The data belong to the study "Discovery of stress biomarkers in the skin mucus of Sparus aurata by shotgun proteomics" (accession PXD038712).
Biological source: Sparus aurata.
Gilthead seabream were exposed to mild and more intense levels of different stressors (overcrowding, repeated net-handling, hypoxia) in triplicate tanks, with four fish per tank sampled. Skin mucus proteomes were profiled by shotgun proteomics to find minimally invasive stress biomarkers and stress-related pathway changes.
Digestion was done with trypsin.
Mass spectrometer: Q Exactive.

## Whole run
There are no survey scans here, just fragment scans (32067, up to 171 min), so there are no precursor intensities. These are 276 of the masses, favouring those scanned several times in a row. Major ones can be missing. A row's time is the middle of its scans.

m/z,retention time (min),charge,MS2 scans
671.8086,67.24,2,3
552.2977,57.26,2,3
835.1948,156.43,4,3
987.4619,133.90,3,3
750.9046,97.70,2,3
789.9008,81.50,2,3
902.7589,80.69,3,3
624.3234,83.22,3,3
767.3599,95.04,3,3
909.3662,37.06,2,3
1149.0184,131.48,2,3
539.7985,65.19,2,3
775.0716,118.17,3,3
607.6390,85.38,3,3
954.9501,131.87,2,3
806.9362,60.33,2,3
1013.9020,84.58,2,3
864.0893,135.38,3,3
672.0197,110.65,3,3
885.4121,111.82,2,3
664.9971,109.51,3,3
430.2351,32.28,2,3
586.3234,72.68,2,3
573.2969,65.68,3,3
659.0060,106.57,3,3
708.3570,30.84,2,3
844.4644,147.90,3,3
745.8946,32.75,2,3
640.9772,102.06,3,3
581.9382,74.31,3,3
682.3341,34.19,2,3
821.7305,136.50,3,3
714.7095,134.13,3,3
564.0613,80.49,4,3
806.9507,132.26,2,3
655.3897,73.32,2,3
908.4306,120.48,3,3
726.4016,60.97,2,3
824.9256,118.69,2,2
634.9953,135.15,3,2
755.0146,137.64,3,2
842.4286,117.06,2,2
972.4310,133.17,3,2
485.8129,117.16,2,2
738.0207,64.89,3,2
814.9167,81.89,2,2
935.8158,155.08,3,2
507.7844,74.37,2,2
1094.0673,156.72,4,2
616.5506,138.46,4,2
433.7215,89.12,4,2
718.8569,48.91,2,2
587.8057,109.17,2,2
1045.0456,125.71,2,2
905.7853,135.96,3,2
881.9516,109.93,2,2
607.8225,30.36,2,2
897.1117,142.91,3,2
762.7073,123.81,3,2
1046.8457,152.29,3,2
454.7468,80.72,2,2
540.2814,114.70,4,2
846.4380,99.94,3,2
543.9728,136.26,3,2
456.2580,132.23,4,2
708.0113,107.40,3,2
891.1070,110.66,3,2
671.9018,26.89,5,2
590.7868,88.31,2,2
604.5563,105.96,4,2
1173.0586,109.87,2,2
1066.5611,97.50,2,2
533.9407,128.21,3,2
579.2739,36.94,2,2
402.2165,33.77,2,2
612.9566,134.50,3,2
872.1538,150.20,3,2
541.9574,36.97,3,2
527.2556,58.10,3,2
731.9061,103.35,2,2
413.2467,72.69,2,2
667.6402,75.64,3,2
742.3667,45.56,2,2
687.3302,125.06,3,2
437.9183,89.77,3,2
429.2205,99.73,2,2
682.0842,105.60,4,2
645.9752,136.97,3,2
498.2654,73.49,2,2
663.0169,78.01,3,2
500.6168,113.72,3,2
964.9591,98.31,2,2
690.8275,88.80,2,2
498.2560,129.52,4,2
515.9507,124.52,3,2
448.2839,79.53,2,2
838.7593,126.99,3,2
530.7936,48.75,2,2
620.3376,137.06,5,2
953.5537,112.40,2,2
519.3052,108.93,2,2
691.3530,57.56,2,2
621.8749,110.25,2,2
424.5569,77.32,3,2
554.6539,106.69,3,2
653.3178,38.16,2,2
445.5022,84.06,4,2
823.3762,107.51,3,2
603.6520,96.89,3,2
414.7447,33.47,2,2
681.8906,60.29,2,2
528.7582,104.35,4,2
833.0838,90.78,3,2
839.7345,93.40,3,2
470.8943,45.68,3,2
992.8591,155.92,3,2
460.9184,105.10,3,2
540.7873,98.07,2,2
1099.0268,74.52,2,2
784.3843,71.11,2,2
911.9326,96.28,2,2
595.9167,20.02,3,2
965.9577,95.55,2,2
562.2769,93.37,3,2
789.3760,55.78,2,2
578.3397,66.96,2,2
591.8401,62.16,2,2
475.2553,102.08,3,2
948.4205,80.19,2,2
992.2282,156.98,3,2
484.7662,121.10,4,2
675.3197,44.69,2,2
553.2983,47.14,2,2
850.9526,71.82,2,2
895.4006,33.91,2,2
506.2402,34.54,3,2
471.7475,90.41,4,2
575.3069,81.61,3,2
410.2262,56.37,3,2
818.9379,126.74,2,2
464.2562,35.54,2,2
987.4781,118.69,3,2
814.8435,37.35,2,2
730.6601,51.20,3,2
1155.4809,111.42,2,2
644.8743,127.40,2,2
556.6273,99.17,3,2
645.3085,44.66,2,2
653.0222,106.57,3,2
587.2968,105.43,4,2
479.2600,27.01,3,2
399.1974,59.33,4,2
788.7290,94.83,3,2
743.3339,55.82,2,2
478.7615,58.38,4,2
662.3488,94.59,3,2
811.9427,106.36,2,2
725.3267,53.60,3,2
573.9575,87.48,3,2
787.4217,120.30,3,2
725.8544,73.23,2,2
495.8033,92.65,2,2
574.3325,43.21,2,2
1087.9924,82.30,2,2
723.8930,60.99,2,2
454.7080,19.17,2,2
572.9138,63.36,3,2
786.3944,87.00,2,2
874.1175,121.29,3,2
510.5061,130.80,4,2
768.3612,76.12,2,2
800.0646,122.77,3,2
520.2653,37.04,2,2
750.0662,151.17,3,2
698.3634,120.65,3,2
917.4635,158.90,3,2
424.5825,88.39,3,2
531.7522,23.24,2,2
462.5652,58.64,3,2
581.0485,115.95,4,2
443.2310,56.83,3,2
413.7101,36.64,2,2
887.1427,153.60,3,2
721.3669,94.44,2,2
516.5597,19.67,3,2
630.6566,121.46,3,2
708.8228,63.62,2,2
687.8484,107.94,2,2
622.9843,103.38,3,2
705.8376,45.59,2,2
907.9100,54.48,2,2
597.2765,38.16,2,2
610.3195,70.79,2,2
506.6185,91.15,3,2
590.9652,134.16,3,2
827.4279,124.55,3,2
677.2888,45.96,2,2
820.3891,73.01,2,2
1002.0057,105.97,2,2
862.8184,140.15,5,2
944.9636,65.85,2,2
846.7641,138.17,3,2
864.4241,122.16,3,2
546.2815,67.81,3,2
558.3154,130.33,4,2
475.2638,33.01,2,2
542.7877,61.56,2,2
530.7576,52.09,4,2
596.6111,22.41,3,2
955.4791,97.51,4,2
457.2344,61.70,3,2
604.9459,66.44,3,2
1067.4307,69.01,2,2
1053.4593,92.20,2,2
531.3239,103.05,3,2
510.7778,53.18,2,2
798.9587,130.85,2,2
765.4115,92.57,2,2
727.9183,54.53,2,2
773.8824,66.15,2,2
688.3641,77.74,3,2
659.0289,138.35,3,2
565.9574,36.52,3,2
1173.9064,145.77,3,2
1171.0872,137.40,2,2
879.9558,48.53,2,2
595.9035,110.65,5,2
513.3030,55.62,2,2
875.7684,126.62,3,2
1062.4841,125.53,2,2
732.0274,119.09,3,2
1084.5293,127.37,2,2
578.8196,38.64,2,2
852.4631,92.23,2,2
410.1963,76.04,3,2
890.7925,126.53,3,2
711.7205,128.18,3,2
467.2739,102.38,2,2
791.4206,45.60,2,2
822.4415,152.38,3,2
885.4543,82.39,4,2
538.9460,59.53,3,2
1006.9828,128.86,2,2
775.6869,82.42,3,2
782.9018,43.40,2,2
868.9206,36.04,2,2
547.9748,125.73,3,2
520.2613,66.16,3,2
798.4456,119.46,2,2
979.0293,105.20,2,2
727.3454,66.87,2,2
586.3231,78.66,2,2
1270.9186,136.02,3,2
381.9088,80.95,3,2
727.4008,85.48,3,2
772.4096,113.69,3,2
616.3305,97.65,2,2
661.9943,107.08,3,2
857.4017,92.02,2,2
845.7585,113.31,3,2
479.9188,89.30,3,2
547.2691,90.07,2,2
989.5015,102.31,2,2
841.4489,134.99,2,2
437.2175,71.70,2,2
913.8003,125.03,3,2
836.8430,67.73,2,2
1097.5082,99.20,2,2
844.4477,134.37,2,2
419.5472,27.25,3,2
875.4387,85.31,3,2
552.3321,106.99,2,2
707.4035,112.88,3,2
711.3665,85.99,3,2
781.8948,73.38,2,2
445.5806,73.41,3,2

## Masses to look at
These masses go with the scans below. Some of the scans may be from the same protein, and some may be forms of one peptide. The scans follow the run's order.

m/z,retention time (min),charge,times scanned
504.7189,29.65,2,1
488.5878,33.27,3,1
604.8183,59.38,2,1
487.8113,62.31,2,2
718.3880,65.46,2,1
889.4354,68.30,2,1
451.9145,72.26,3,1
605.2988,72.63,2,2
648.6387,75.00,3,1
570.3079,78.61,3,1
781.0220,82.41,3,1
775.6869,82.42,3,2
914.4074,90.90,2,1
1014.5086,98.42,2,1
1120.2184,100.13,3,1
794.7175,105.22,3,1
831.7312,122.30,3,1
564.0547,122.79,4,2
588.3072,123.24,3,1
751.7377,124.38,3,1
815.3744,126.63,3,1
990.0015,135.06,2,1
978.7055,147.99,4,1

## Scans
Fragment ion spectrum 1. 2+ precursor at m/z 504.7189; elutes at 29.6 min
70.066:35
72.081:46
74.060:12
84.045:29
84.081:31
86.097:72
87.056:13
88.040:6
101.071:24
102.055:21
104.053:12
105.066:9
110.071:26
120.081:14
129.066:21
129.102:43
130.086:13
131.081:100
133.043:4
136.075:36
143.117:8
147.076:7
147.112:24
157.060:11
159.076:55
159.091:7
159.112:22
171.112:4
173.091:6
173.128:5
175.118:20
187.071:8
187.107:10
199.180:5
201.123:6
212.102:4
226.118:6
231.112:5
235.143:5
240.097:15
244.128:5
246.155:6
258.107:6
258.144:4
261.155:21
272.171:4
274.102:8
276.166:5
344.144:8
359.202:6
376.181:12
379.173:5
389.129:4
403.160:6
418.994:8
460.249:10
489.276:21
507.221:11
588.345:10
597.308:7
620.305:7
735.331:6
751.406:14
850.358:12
Proposed sequence: SADDLMDNK (99%)
Fragment annotation:
- immonium K-NH3, 84.08
- immonium L/I, 86.10
- immonium N, 87.06
- immonium D, 88.04
- immonium M, 104.05
- y1-H2O, 129.10
- y1-NH3, 130.09
- a2, 131.08
- y1, 147.11
- b2, 159.08
- y2-NH3, 244.13
- y2, 261.16
- b3, 274.10
- internal DDL, 344.14
- y3, 376.18
- b4, 389.13
- y4, 507.22
- y5, 620.31
- y6, 735.33
- y7, 850.36

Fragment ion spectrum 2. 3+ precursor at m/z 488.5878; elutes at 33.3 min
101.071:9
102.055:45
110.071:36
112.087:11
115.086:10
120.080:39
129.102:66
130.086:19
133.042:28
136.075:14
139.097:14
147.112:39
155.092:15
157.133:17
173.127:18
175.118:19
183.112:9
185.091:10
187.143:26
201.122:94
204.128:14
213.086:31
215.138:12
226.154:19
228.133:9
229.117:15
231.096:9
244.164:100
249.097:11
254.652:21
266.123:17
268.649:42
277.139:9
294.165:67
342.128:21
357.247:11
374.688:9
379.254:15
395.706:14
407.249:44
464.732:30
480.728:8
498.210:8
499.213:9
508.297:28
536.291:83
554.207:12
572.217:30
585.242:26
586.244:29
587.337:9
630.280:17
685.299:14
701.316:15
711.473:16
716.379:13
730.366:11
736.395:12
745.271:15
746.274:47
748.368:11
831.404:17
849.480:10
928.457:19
Proposed sequence: RHLEPDETEIPK (99%)
Fragment annotation:
- immonium E, 102.06
- immonium H, 110.07
- immonium R-NH3, 112.09
- y1-H2O, 129.10
- y1-NH3, 130.09
- y1, 147.11
- b3(2+), 204.13
- y2-H2O, 226.15
- y2, 244.16
- b4(2+), 268.65
- b2-NH3, 277.14
- b2, 294.17
- internal EPD, 342.13
- y3, 357.25
- b6(2+), 374.69
- a3, 379.25
- b3, 407.25
- y8(2+), 464.73
- b8-H2O(2+), 480.73
- a4, 508.30
- b4, 536.29
- internal PDETE, 572.22
- y5, 587.34
- internal PDETEI, 685.30
- y6, 716.38
- b6-H2O, 730.37
- b6, 748.37
- y7, 831.40
- y8, 928.46

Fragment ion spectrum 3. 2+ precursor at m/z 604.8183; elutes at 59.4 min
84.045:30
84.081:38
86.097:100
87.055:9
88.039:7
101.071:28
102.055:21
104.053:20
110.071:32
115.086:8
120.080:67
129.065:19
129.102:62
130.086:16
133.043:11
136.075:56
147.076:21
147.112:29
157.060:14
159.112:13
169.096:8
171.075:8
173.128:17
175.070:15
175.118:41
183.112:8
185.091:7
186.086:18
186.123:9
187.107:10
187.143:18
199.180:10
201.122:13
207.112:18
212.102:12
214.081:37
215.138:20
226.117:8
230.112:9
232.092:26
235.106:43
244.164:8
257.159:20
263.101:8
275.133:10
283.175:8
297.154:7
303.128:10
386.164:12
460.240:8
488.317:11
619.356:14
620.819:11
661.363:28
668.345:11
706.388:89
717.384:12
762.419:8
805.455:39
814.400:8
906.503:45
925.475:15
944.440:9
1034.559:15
Proposed sequence: SSGATVSMTVLR (99%)
Fragment annotation:
- immonium L/I, 86.10
- immonium M, 104.05
- a2, 147.08
- b2-H2O, 157.06
- b2, 175.07
- y1, 175.12
- internal GAT-H2O, 212.10
- b3-H2O, 214.08
- internal GAT, 230.11
- b3, 232.09
- a4, 275.13
- b4, 303.13
- b5-H2O, 386.16
- y4, 488.32
- y5, 619.36
- y6, 706.39
- y7, 805.46
- y8, 906.50
- y10, 1034.56

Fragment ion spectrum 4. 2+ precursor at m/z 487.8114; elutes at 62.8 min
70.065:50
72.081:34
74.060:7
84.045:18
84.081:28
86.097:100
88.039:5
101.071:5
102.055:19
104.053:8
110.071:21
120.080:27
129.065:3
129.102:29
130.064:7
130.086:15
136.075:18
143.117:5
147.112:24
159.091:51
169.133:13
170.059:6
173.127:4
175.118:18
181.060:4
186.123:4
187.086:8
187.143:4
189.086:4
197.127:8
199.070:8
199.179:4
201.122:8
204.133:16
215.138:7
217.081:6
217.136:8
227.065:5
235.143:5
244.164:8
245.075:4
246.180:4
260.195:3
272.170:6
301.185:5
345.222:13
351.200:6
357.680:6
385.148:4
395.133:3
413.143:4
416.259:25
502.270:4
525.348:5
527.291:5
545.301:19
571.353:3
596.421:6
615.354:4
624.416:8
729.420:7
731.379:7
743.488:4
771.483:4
Proposed sequence: RVLVGVFGK (99%)
Fragment annotation:
- immonium V, 72.08
- immonium K-NH3, 84.08
- immonium L/I, 86.10
- immonium F, 120.08
- y1-H2O, 129.10
- y1-NH3, 130.09
- y1, 147.11
- y2-H2O, 186.12
- y2, 204.13
- y3, 351.20
- b5, 525.35
- a6, 596.42
- b6, 624.42
- a7, 743.49
- b7, 771.48

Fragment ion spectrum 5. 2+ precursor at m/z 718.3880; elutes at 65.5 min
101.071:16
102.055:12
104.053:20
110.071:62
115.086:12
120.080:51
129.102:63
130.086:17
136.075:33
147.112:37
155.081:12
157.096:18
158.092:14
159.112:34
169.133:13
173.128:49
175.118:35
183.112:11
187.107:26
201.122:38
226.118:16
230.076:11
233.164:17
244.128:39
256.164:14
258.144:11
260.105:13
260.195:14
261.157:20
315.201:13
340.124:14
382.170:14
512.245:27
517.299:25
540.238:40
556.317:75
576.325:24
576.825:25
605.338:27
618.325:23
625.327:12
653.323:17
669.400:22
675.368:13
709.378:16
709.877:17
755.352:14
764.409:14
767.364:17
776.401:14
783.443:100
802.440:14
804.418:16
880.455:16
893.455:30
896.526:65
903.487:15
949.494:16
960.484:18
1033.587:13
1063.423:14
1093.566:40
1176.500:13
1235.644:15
Proposed sequence: SLSDHINLPQGVR (99%)
Fragment annotation:
- immonium Q, 101.07
- immonium H, 110.07
- internal GV-CO, 129.10
- internal GV, 157.10
- y1-NH3, 158.09
- a2, 173.13
- y1, 175.12
- b2-H2O, 183.11
- b2, 201.12
- internal PQ, 226.12
- internal SDH, 340.12
- a5, 512.25
- y9(2+), 517.30
- b5, 540.24
- y5, 556.32
- y11(2+), 618.33
- a6, 625.33
- b6, 653.32
- y6, 669.40
- prec-H2O(2+), 709.38
- prec-H2O(2+) isotope, 709.88
- b7, 767.36
- y7, 783.44
- b8, 880.46
- y8, 896.53
- y9, 1033.59
- y11, 1235.64

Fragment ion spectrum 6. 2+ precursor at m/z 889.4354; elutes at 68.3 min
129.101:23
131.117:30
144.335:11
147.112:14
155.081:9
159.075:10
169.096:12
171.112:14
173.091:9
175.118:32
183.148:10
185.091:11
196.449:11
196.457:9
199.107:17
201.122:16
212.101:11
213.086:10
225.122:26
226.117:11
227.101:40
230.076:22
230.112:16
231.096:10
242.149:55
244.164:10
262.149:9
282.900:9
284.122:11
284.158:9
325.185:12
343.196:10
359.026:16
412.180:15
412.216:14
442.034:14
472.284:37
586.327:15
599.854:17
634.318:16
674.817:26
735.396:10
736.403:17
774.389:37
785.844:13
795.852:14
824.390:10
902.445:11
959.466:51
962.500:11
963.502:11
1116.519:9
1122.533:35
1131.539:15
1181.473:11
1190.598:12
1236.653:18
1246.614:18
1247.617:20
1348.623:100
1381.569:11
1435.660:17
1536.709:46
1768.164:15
Proposed sequence: LQTSPEYGQGMNPISR (90%)
Fragment annotation:
- y1, 175.12
- internal SP, 185.09
- internal PE-CO, 199.11
- internal IS, 201.12
- internal NP, 212.10
- b2-NH3, 225.12
- internal PE, 227.10
- internal QT, 230.11
- b2, 242.15
- y2, 262.15
- b3-H2O, 325.19
- b3, 343.20
- b4-H2O, 412.22
- y4, 472.28
- y5, 586.33
- y12(2+), 674.82
- y7, 774.39
- y8, 902.45
- y9, 959.47
- y10, 1122.53
- y12, 1348.62
- y13, 1435.66
- y14, 1536.71

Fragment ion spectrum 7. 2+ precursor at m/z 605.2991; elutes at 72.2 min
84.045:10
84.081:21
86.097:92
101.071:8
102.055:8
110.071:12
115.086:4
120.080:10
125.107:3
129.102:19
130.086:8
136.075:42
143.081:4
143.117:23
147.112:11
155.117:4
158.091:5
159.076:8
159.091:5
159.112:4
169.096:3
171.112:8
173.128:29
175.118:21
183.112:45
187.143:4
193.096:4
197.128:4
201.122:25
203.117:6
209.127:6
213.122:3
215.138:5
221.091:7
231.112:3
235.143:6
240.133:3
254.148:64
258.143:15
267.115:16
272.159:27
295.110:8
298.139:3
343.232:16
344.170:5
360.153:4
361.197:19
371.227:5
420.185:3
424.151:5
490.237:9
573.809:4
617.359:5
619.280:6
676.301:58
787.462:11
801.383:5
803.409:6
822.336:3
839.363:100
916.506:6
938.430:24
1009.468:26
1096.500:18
Proposed sequence: LSAVYGEEWR (99%)
Fragment annotation:
- immonium E-H2O, 84.05
- immonium L/I, 86.10
- immonium E, 102.06
- immonium Y, 136.08
- internal AV-CO, 143.12
- y1-NH3, 158.09
- internal SA, 159.08
- immonium W, 159.09
- internal AV, 171.11
- a2, 173.13
- y1, 175.12
- b2-H2O, 183.11
- internal YG-CO, 193.10
- b2, 201.12
- internal YG, 221.09
- internal SAV-H2O, 240.13
- b3-H2O, 254.15
- internal SAV, 258.14
- b3, 272.16
- a4, 343.23
- y2-NH3, 344.17
- y2, 361.20
- b4, 371.23
- y6(2+), 420.19
- y3, 490.24
- y4, 619.28
- y5, 676.30
- y6-NH3, 822.34
- y6, 839.36
- y7, 938.43
- y8, 1009.47
- y9, 1096.50

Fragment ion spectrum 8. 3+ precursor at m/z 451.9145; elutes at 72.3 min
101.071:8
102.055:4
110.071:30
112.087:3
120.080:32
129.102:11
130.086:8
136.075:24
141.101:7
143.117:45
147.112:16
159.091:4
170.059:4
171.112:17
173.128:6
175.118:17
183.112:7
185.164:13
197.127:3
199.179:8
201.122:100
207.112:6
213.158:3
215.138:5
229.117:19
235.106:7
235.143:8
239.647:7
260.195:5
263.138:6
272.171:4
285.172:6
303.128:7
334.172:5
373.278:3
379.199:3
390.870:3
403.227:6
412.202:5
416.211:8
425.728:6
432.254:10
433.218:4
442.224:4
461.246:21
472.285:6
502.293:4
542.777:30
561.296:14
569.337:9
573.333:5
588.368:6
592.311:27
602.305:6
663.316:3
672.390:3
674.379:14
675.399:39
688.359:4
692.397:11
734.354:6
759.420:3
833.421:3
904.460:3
Proposed sequence: GIVYAVASDRFR (99%)
Fragment annotation:
- immonium R-NH3, 112.09
- immonium F, 120.08
- immonium Y, 136.08
- a2, 143.12
- b2, 171.11
- y1, 175.12
- y3(2+), 239.65
- internal VYA, 334.17
- y7(2+), 425.73
- y8(2+), 461.25
- y9(2+), 542.78
- y10(2+), 592.31
- y5-NH3, 663.32
- b7, 674.38
- y6-NH3, 734.35
- y7-NH3, 833.42
- y8-NH3, 904.46

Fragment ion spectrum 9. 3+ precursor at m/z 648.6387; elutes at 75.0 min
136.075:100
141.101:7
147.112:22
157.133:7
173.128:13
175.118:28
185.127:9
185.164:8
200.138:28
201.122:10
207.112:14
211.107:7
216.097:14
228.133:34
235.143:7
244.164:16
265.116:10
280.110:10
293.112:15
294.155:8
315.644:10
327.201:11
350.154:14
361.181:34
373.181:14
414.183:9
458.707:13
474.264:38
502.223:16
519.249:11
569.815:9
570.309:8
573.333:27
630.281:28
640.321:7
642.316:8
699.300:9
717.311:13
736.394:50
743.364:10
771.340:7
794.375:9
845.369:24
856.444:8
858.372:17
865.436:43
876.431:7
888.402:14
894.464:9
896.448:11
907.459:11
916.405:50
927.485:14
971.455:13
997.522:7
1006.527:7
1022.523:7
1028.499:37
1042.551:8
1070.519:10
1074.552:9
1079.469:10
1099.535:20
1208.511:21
Proposed sequence: RTDEQSQAYEYVLGER (99%)
Fragment annotation:
- immonium Y, 136.08
- y1, 175.12
- internal QS, 216.10
- internal YE-CO, 265.12
- internal YE, 293.11
- b5(2+), 315.64
- b6-H2O(2+), 350.15
- y3, 361.18
- b3, 373.18
- b7-H2O(2+), 414.18
- b8(2+), 458.71
- y4, 474.26
- b4, 502.22
- y5, 573.33
- b5, 630.28
- b6-H2O, 699.30
- b6, 717.31
- y6, 736.39
- b7, 845.37
- y7, 865.44
- b8, 916.41
- y8, 1028.50
- b9, 1079.47
- y9, 1099.54
- b10, 1208.51

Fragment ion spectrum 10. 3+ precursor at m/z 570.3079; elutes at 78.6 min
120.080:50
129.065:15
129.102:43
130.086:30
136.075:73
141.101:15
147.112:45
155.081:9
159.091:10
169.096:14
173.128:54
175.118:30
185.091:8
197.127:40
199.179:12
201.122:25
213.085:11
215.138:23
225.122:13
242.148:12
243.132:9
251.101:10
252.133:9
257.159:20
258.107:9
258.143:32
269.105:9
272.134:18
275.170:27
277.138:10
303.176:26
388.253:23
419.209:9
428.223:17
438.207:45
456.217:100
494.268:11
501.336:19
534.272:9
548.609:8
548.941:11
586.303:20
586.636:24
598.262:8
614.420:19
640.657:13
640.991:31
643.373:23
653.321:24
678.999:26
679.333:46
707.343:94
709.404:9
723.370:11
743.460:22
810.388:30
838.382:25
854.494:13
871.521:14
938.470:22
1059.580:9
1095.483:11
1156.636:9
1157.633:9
Proposed sequence: RDPSPPGMQEILIQK (99%)
Fragment annotation:
- y1-H2O, 129.10
- y1-NH3, 130.09
- y1, 147.11
- internal PPG, 252.13
- y2-H2O, 257.16
- y2-NH3, 258.14
- b2, 272.13
- y2, 275.17
- b5(2+), 277.14
- y3, 388.25
- a4, 428.22
- b4-H2O, 438.21
- b4, 456.22
- y4, 501.34
- y5, 614.42
- b7, 707.34
- y6, 743.46
- a8, 810.39
- b8, 838.38
- y7-NH3, 854.49
- y7, 871.52
- y9, 1059.58
- b10, 1095.48
- y10, 1156.64
- y10 isotope, 1157.63

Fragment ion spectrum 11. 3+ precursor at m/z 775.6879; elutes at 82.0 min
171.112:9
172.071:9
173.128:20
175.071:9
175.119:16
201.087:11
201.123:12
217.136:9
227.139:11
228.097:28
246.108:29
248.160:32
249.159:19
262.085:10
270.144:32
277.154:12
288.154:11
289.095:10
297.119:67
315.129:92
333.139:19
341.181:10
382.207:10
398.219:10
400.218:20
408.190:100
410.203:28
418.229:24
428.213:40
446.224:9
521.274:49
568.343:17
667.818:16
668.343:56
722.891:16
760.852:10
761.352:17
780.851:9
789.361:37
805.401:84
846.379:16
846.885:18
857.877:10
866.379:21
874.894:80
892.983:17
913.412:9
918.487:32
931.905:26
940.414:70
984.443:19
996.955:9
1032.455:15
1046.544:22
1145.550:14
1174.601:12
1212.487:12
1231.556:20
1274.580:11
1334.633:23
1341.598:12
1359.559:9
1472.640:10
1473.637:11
Proposed sequence: SASSIMGNGGEC(cam)QQIHFIC(cam)TK (90%); or SASSLMGNGGEC(cam)QQIHFIC(cam)TK (5%)
Fragment annotation under the best match:
- internal GN, 172.07
- internal SI-CO, 173.13
- internal SS, 175.07
- internal SI, 201.12
- b3-H2O, 228.10
- b3, 246.11
- y2, 248.16
- internal C(cam)T, 262.09
- internal SSI-H2O, 270.14
- internal SSI, 288.15
- internal C(cam)Q, 289.10
- b4-H2O, 315.13
- b4, 333.14
- internal IHF, 398.22
- y3, 408.19
- a5, 418.23
- b5-H2O, 428.21
- b5, 446.22
- y4, 521.27
- y10(2+), 667.82
- y5, 668.34
- y12(2+), 760.85
- y12(2+) isotope, 761.35
- y13-NH3(2+), 780.85
- y13(2+), 789.36
- y6, 805.40
- y14(2+), 846.38
- y14(2+) isotope, 846.89
- y15-NH3(2+), 866.38
- y15(2+), 874.89
- y7, 918.49
- y16-NH3(2+), 931.91
- y16(2+), 940.41
- y17(2+), 996.96
- y8, 1046.54
- y9, 1174.60
- y10, 1334.63

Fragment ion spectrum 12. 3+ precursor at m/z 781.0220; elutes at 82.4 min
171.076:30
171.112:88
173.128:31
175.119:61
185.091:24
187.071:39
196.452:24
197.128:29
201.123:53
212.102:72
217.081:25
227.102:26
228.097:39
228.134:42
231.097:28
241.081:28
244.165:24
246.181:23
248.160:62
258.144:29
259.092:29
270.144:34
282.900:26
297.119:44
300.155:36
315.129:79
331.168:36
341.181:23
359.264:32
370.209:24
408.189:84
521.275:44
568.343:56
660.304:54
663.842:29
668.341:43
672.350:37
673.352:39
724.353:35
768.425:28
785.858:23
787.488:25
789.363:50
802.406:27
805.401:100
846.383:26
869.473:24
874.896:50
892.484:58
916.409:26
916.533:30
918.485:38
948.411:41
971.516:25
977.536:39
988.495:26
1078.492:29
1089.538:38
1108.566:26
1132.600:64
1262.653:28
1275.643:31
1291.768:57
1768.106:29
Relative to scan 11, this peptide measures about 16.00 Da heavier. Recurring here: that scan's y3, y4, y5, y6, y7, y13(2+), y14(2+) and y15(2+). Shifted by that mass, divided by the ion's charge: that scan's y16(2+) to 948.41.
Proposed sequence: SASSIM(ox)GNGGEC(cam)QQIHFIC(cam)TK (80%); or SASSLM(ox)GNGGEC(cam)QQIHFIC(cam)TK (5%)
Fragment annotation under the best match:
- b3-H2O, 228.10
- y2, 248.16
- b4-H2O, 315.13
- internal QQI, 370.21
- y3, 408.19
- y4, 521.28
- y5, 668.34
- y13(2+), 789.36
- y6, 805.40
- y14(2+), 846.38
- y15(2+), 874.90
- y16-CH4SO(2+), 916.41
- y7, 918.49
- y16(2+), 948.41

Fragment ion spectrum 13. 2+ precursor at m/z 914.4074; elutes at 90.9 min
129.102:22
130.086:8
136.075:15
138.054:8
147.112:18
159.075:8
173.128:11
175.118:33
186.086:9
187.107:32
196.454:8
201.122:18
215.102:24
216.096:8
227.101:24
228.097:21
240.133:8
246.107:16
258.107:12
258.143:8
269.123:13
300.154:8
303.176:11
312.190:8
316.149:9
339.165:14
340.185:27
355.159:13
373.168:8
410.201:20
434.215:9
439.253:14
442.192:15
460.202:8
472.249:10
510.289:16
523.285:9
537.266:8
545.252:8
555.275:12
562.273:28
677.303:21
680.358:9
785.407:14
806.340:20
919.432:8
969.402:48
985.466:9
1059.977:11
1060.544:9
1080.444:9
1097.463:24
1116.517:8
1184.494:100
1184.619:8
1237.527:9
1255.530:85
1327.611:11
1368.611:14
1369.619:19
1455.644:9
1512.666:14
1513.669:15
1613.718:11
Proposed sequence: DVTGSLASQYEDQMQR (90%)
Fragment annotation:
- immonium Y, 136.08
- internal TG, 159.08
- internal VT-CO, 173.13
- y1, 175.12
- a2, 187.11
- internal VT, 201.12
- b2, 215.10
- internal SQ, 216.10
- internal TGS-H2O, 228.10
- internal VTG-H2O, 240.13
- internal TGS, 246.11
- internal VTG, 258.14
- y2, 303.18
- b3, 316.15
- b4-H2O, 355.16
- b4, 373.17
- y3, 434.22
- b5-H2O, 442.19
- b5, 460.20
- y4-NH3, 545.25
- b6-H2O, 555.28
- y4, 562.27
- y5, 677.30
- y6, 806.34
- y7, 969.40
- y8-NH3, 1080.44
- y8, 1097.46
- y9, 1184.49
- y10-H2O, 1237.53
- y10, 1255.53
- y11, 1368.61
- y11 isotope, 1369.62
- y12, 1455.64
- y13, 1512.67
- y13 isotope, 1513.67
- y14, 1613.72

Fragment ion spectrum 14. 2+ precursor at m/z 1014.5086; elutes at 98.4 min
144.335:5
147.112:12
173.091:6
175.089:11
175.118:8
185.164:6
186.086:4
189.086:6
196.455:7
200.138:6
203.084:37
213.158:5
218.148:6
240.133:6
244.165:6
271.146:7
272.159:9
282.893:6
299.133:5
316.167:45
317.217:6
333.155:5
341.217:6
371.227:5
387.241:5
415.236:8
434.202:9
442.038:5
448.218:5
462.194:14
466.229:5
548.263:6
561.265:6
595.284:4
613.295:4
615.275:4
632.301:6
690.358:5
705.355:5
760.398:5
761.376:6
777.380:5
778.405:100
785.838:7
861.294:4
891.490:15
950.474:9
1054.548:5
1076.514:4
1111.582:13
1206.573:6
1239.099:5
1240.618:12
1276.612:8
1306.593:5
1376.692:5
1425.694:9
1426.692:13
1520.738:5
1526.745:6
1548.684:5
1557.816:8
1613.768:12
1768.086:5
Proposed sequence: AMLVSTGQEGYIPSNYVAK (99%)
Fragment annotation:
- y1, 147.11
- a2, 175.09
- internal LV-CO, 185.16
- internal GQ, 186.09
- internal ST, 189.09
- y2-H2O, 200.14
- b2, 203.08
- internal LV, 213.16
- y2, 218.15
- internal PSN, 299.13
- b3, 316.17
- y3, 317.22
- a4, 387.24
- b4, 415.24
- internal NYVA, 448.22
- internal PSNY, 462.19
- internal PSNYV, 561.27
- internal PSNYVA, 632.30
- y7-H2O, 760.40
- y7-NH3, 761.38
- y7, 778.41
- y8, 891.49
- y9, 1054.55
- y10, 1111.58
- y11, 1240.62
- y13, 1425.69
- y13 isotope, 1426.69
- y14, 1526.75
- y15, 1613.77

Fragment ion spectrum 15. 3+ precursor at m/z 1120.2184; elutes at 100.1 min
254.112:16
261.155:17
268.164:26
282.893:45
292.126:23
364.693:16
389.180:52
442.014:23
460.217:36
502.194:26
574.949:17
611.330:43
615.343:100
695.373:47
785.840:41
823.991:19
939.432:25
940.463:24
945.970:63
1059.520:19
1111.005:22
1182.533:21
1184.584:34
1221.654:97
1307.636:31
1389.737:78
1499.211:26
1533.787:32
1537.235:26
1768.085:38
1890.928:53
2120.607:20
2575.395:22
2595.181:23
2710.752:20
Proposed sequence: no reliable match

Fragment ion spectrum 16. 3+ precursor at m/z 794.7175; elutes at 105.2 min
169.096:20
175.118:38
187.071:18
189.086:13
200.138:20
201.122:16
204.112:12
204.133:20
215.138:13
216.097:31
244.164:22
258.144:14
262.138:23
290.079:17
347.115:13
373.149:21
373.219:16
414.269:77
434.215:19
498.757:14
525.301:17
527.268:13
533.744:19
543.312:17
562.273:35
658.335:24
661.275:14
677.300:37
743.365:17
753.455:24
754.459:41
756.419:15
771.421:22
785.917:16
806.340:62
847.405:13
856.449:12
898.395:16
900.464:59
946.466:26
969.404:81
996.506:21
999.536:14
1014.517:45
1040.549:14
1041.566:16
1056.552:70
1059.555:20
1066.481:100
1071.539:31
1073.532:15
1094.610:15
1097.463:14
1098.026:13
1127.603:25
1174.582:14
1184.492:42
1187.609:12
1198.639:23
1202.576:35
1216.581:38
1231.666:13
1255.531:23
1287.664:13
Against scan 13, the neutral mass is about 554.33 Da heavier. Shared peaks include that scan's y3, y4, y5, y6, y7, y8, y9 and y10. Moved by the same mass: that scan's b5 to 1014.52 (b10 here).
Proposed sequence: STPLRDVTGSLASQYEDQMQR (99%)
Fragment annotation:
- y1, 175.12
- b2, 189.09
- a3, 258.14
- y3, 434.22
- b10-H2O(2+), 498.76
- y4, 562.27
- y5, 677.30
- y6, 806.34
- y7, 969.40
- b10-H2O, 996.51
- b10, 1014.52
- y8, 1097.46
- b11, 1127.60
- y9, 1184.49
- b12, 1198.64
- y10, 1255.53

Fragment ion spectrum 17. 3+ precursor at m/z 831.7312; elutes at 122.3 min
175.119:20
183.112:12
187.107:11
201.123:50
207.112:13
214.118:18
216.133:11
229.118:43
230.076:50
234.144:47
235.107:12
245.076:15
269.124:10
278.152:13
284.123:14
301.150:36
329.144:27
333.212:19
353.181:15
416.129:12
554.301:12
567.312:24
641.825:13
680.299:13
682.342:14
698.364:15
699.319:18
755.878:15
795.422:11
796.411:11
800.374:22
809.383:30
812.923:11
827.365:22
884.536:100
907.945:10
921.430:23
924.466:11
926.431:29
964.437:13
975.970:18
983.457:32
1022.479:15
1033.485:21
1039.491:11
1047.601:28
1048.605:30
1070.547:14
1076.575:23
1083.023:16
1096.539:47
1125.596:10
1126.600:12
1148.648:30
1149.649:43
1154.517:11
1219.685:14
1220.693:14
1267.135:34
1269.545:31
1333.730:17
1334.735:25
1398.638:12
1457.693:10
Proposed sequence: GGDVVDHFVGIKDDDELDSFVSK (99%)
Fragment annotation:
- y2-H2O, 216.13
- b3, 230.08
- y2, 234.14
- a4, 301.15
- b4, 329.14
- y3, 333.21
- y5, 567.31
- b7, 680.30
- y6, 682.34
- y12(2+), 699.32
- y7, 795.42
- b8, 827.37
- y8, 924.47
- b9, 926.43
- y17(2+), 975.97
- b10, 983.46
- y18(2+), 1033.49
- y9, 1039.49
- y19(2+), 1083.02
- b11, 1096.54
- y10, 1154.52
- y11, 1269.55

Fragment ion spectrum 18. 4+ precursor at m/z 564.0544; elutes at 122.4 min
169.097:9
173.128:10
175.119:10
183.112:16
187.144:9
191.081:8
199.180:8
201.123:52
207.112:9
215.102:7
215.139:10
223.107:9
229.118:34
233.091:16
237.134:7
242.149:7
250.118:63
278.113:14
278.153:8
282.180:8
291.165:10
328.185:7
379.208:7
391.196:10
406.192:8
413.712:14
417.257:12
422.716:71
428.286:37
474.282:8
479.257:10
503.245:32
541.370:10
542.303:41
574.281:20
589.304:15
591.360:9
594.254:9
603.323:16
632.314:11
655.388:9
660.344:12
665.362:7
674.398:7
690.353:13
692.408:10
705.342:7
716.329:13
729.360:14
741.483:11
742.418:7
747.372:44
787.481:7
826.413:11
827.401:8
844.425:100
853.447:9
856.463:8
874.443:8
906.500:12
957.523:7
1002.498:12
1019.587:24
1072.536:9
Proposed sequence: NYLLQHVTIVDLPGTGDRNK (90%)
Fragment annotation:
- a2, 250.12
- b2, 278.11
- internal IVD, 328.19
- internal LQH, 379.21
- b3, 391.20
- y8-H2O(2+), 413.71
- y3, 417.26
- y8(2+), 422.72
- y9(2+), 479.26
- y5, 589.30
- y6, 690.35
- y7-H2O, 729.36
- y7, 747.37
- y8-H2O, 826.41
- y8-NH3, 827.40
- y8, 844.43
- y10, 1072.54

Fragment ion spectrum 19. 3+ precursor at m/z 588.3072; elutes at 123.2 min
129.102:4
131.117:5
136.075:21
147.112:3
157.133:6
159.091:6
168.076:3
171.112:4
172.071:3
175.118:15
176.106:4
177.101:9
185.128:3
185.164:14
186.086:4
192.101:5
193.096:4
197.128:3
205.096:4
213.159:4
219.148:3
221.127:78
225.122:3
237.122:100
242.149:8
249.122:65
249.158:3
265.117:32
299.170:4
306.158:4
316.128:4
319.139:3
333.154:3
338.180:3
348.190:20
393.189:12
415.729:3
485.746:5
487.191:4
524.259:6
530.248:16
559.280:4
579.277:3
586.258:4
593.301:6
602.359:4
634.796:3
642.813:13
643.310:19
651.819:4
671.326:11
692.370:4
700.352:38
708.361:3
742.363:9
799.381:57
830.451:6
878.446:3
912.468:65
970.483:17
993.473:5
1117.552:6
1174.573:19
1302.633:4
Proposed sequence: unidentified

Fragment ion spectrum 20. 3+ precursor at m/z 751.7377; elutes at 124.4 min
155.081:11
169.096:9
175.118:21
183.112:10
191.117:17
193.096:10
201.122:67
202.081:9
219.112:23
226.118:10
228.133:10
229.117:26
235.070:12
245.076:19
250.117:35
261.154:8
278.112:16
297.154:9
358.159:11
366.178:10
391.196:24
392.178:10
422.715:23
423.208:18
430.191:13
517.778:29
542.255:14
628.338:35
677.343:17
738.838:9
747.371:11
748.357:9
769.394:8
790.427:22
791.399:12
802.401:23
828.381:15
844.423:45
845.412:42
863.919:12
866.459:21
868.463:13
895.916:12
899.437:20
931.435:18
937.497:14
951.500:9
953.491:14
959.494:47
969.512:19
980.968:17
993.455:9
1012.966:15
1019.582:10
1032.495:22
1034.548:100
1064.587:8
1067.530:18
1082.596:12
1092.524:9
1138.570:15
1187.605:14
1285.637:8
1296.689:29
Same neutral mass as scan 18, in a different charge state, but 2 min later. The peaks in common include that scan's b2, b3, y7, y8 and y8(2+).
Proposed sequence: NYLLQHVTIVDLPGTGDRNK (99%)
Fragment annotation:
- a2, 250.12
- y2, 261.15
- b2, 278.11
- b3, 391.20
- y8(2+), 422.72
- y7, 747.37
- b6, 769.39
- y8, 844.42
- y16-H2O(2+), 866.46
- b7, 868.46
- b8-H2O, 951.50
- b8, 969.51
- b9-H2O, 1064.59
- b9, 1082.60
- b11, 1296.69

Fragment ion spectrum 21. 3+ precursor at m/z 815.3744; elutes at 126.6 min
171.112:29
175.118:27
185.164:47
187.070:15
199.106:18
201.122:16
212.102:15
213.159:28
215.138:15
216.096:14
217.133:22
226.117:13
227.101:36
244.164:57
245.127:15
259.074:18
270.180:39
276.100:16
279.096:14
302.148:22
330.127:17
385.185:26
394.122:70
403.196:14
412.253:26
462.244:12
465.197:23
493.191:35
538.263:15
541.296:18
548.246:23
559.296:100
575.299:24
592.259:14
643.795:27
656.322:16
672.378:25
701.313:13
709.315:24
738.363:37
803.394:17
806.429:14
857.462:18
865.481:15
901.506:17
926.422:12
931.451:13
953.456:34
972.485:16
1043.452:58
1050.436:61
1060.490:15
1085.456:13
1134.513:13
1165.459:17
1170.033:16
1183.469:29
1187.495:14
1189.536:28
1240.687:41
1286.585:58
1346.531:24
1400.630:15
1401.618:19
Proposed sequence: none found
Part of the spectrum fits: DDIEEDHLSEYFSQYGEIEK (3+), giving y5 575.30, y6 738.36, y8 953.46, b10 1183.47, b11 1346.53

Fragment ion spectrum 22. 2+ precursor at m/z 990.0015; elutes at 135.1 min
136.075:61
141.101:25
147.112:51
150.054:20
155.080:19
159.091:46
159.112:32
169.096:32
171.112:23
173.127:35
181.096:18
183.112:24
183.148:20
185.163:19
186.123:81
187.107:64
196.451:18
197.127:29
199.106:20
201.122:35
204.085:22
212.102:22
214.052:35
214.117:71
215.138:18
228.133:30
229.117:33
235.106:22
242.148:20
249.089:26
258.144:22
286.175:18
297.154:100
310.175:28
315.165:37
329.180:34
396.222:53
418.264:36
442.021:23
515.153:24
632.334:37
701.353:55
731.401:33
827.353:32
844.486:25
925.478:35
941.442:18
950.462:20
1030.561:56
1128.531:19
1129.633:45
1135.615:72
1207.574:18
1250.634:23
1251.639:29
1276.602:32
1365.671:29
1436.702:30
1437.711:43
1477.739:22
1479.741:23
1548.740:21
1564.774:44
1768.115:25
Proposed sequence: SVVESC(cam)STVWIVTELNR (99%)
Fragment annotation:
- immonium W, 159.09
- a2, 159.11
- b2-H2O, 169.10
- b2, 187.11
- b3, 286.18
- y5, 632.33
- y6, 731.40
- y7, 844.49
- y8, 1030.56
- y9, 1129.63
- y12, 1477.74
- y13, 1564.77

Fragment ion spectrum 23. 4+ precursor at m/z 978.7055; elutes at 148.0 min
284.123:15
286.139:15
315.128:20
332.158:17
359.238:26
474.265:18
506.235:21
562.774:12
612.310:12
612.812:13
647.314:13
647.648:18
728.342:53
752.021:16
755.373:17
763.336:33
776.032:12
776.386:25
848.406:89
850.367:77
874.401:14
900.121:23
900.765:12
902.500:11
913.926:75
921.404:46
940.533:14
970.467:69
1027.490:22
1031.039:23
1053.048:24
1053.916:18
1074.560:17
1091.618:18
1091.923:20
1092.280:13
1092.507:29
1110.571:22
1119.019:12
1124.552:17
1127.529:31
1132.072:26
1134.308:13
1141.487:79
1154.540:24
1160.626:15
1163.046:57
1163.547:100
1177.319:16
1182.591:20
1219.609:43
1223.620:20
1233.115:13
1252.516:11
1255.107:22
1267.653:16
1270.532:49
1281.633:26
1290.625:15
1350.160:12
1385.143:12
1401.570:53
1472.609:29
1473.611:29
Proposed sequence: ETDRMLGAHIVGTGAGEMINEAALAMEYGASC(cam)EDIAR isolated at M+2 (99%)
Fragment annotation:
- internal NEA, 315.13
- y3, 359.24
- y4, 474.27
- b9(2+), 506.24
- b10(2+), 562.77
- b11(2+), 612.31
- b11(2+) isotope, 612.81
- b19(3+), 647.31
- b19(3+) isotope, 647.65
- b21(3+), 728.34
- b22(3+), 752.02
- b15(2+), 755.37
- y6, 763.34
- b17(2+), 848.41
- y7, 850.37
- b8, 874.40
- b18(2+), 913.93
- y8, 921.40
- b19(2+), 970.47
- b20(2+), 1027.49
- b22-NH3(2+), 1119.02
- b10, 1124.55
- b22(2+), 1127.53
- y10, 1141.49
- b23-NH3(2+), 1154.54
- b23(2+), 1163.05
- b23(2+) isotope, 1163.55
- b11, 1223.62
- y11-H2O, 1252.52
- b25(2+), 1255.11
- y11, 1270.53
- b27(2+), 1385.14
- y12, 1401.57
- y13, 1472.61
- y13 isotope, 1473.61

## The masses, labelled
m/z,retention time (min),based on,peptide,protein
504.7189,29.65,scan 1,SADDLMDNK,Nuclear GTPase SLIP-GC-like (A0A671XYZ7)
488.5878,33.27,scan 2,RHLEPDETEIPK,Nuclear GTPase SLIP-GC-like (A0A671XYZ7)
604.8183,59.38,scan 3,SSGATVSMTVLR,SCRIB
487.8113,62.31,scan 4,RVLVGVFGK,Nuclear GTPase SLIP-GC-like (A0A671XYZ7)
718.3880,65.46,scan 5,SLSDHINLPQGVR,dcx
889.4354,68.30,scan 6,LQTSPEYGQGMNPISR,STAU1
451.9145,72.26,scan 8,GIVYAVASDRFR,dcx
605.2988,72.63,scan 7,LSAVYGEEWR,Nuclear GTPase SLIP-GC-like (A0A671XYZ7)
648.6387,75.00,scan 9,RTDEQSQAYEYVLGER,Complement C3-like (A0A671XQY0)
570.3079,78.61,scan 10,RDPSPPGMQEILIQK,SCRIB
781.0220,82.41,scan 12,SASSIM(ox)GNGGEC(cam)QQIHFIC(cam)TK (I or L uncertain),Nuclear GTPase SLIP-GC-like (A0A671XYZ7)
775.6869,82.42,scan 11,SASSIMGNGGEC(cam)QQIHFIC(cam)TK,Nuclear GTPase SLIP-GC-like (A0A671XYZ7)
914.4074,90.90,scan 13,DVTGSLASQYEDQMQR,Complement C3-like (A0A671XQY0)
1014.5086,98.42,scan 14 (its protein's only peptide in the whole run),AMLVSTGQEGYIPSNYVAK,HCK (rests on one peptide)
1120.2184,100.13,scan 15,no label,-
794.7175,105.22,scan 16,STPLRDVTGSLASQYEDQMQR,Complement C3-like (A0A671XQY0)
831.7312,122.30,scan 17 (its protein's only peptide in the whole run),GGDVVDHFVGIKDDDELDSFVSK,TXN2 (rests on one peptide)
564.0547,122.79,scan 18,NYLLQHVTIVDLPGTGDRNK,Nuclear GTPase SLIP-GC-like (A0A671XYZ7)
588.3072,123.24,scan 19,no label,-
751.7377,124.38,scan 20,NYLLQHVTIVDLPGTGDRNK,Nuclear GTPase SLIP-GC-like (A0A671XYZ7)
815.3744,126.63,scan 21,no label,-
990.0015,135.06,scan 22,SVVESC(cam)STVWIVTELNR,Nuclear GTPase SLIP-GC-like (A0A671XYZ7)
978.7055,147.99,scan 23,ETDRMLGAHIVGTGAGEMINEAALAMEYGASC(cam)EDIAR isolated at M+2,DLD

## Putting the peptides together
- Scans 1, 2, 4, 7, 11, 12, 18, 20 and 22: 7 peptides of Nuclear GTPase SLIP-GC-like (LOC115575308, A0A671XYZ7). These scans cover residues 31-39, 128-137, 140-148, 210-229, 237-253, 266-286 and 349-360 of its 683 residues.
- Scans 3 and 10: 2 peptides of Protein scribble homolog (SCRIB, A0A671XTK5). These scans cover residues 799-810 and 1082-1096 of its 1751 residues.
- Scans 5 and 8: 2 peptides of Doublecortin domain-containing protein (dcx, A0A671YP67). These scans cover residues 142-153 and 165-177 of its 424 residues.
- Scans 9, 13 and 16: 3 peptides of Complement C3-like (LOC115582832, A0A671XQY0). These scans cover residues 660-680 and 1598-1613 of its 1651 residues.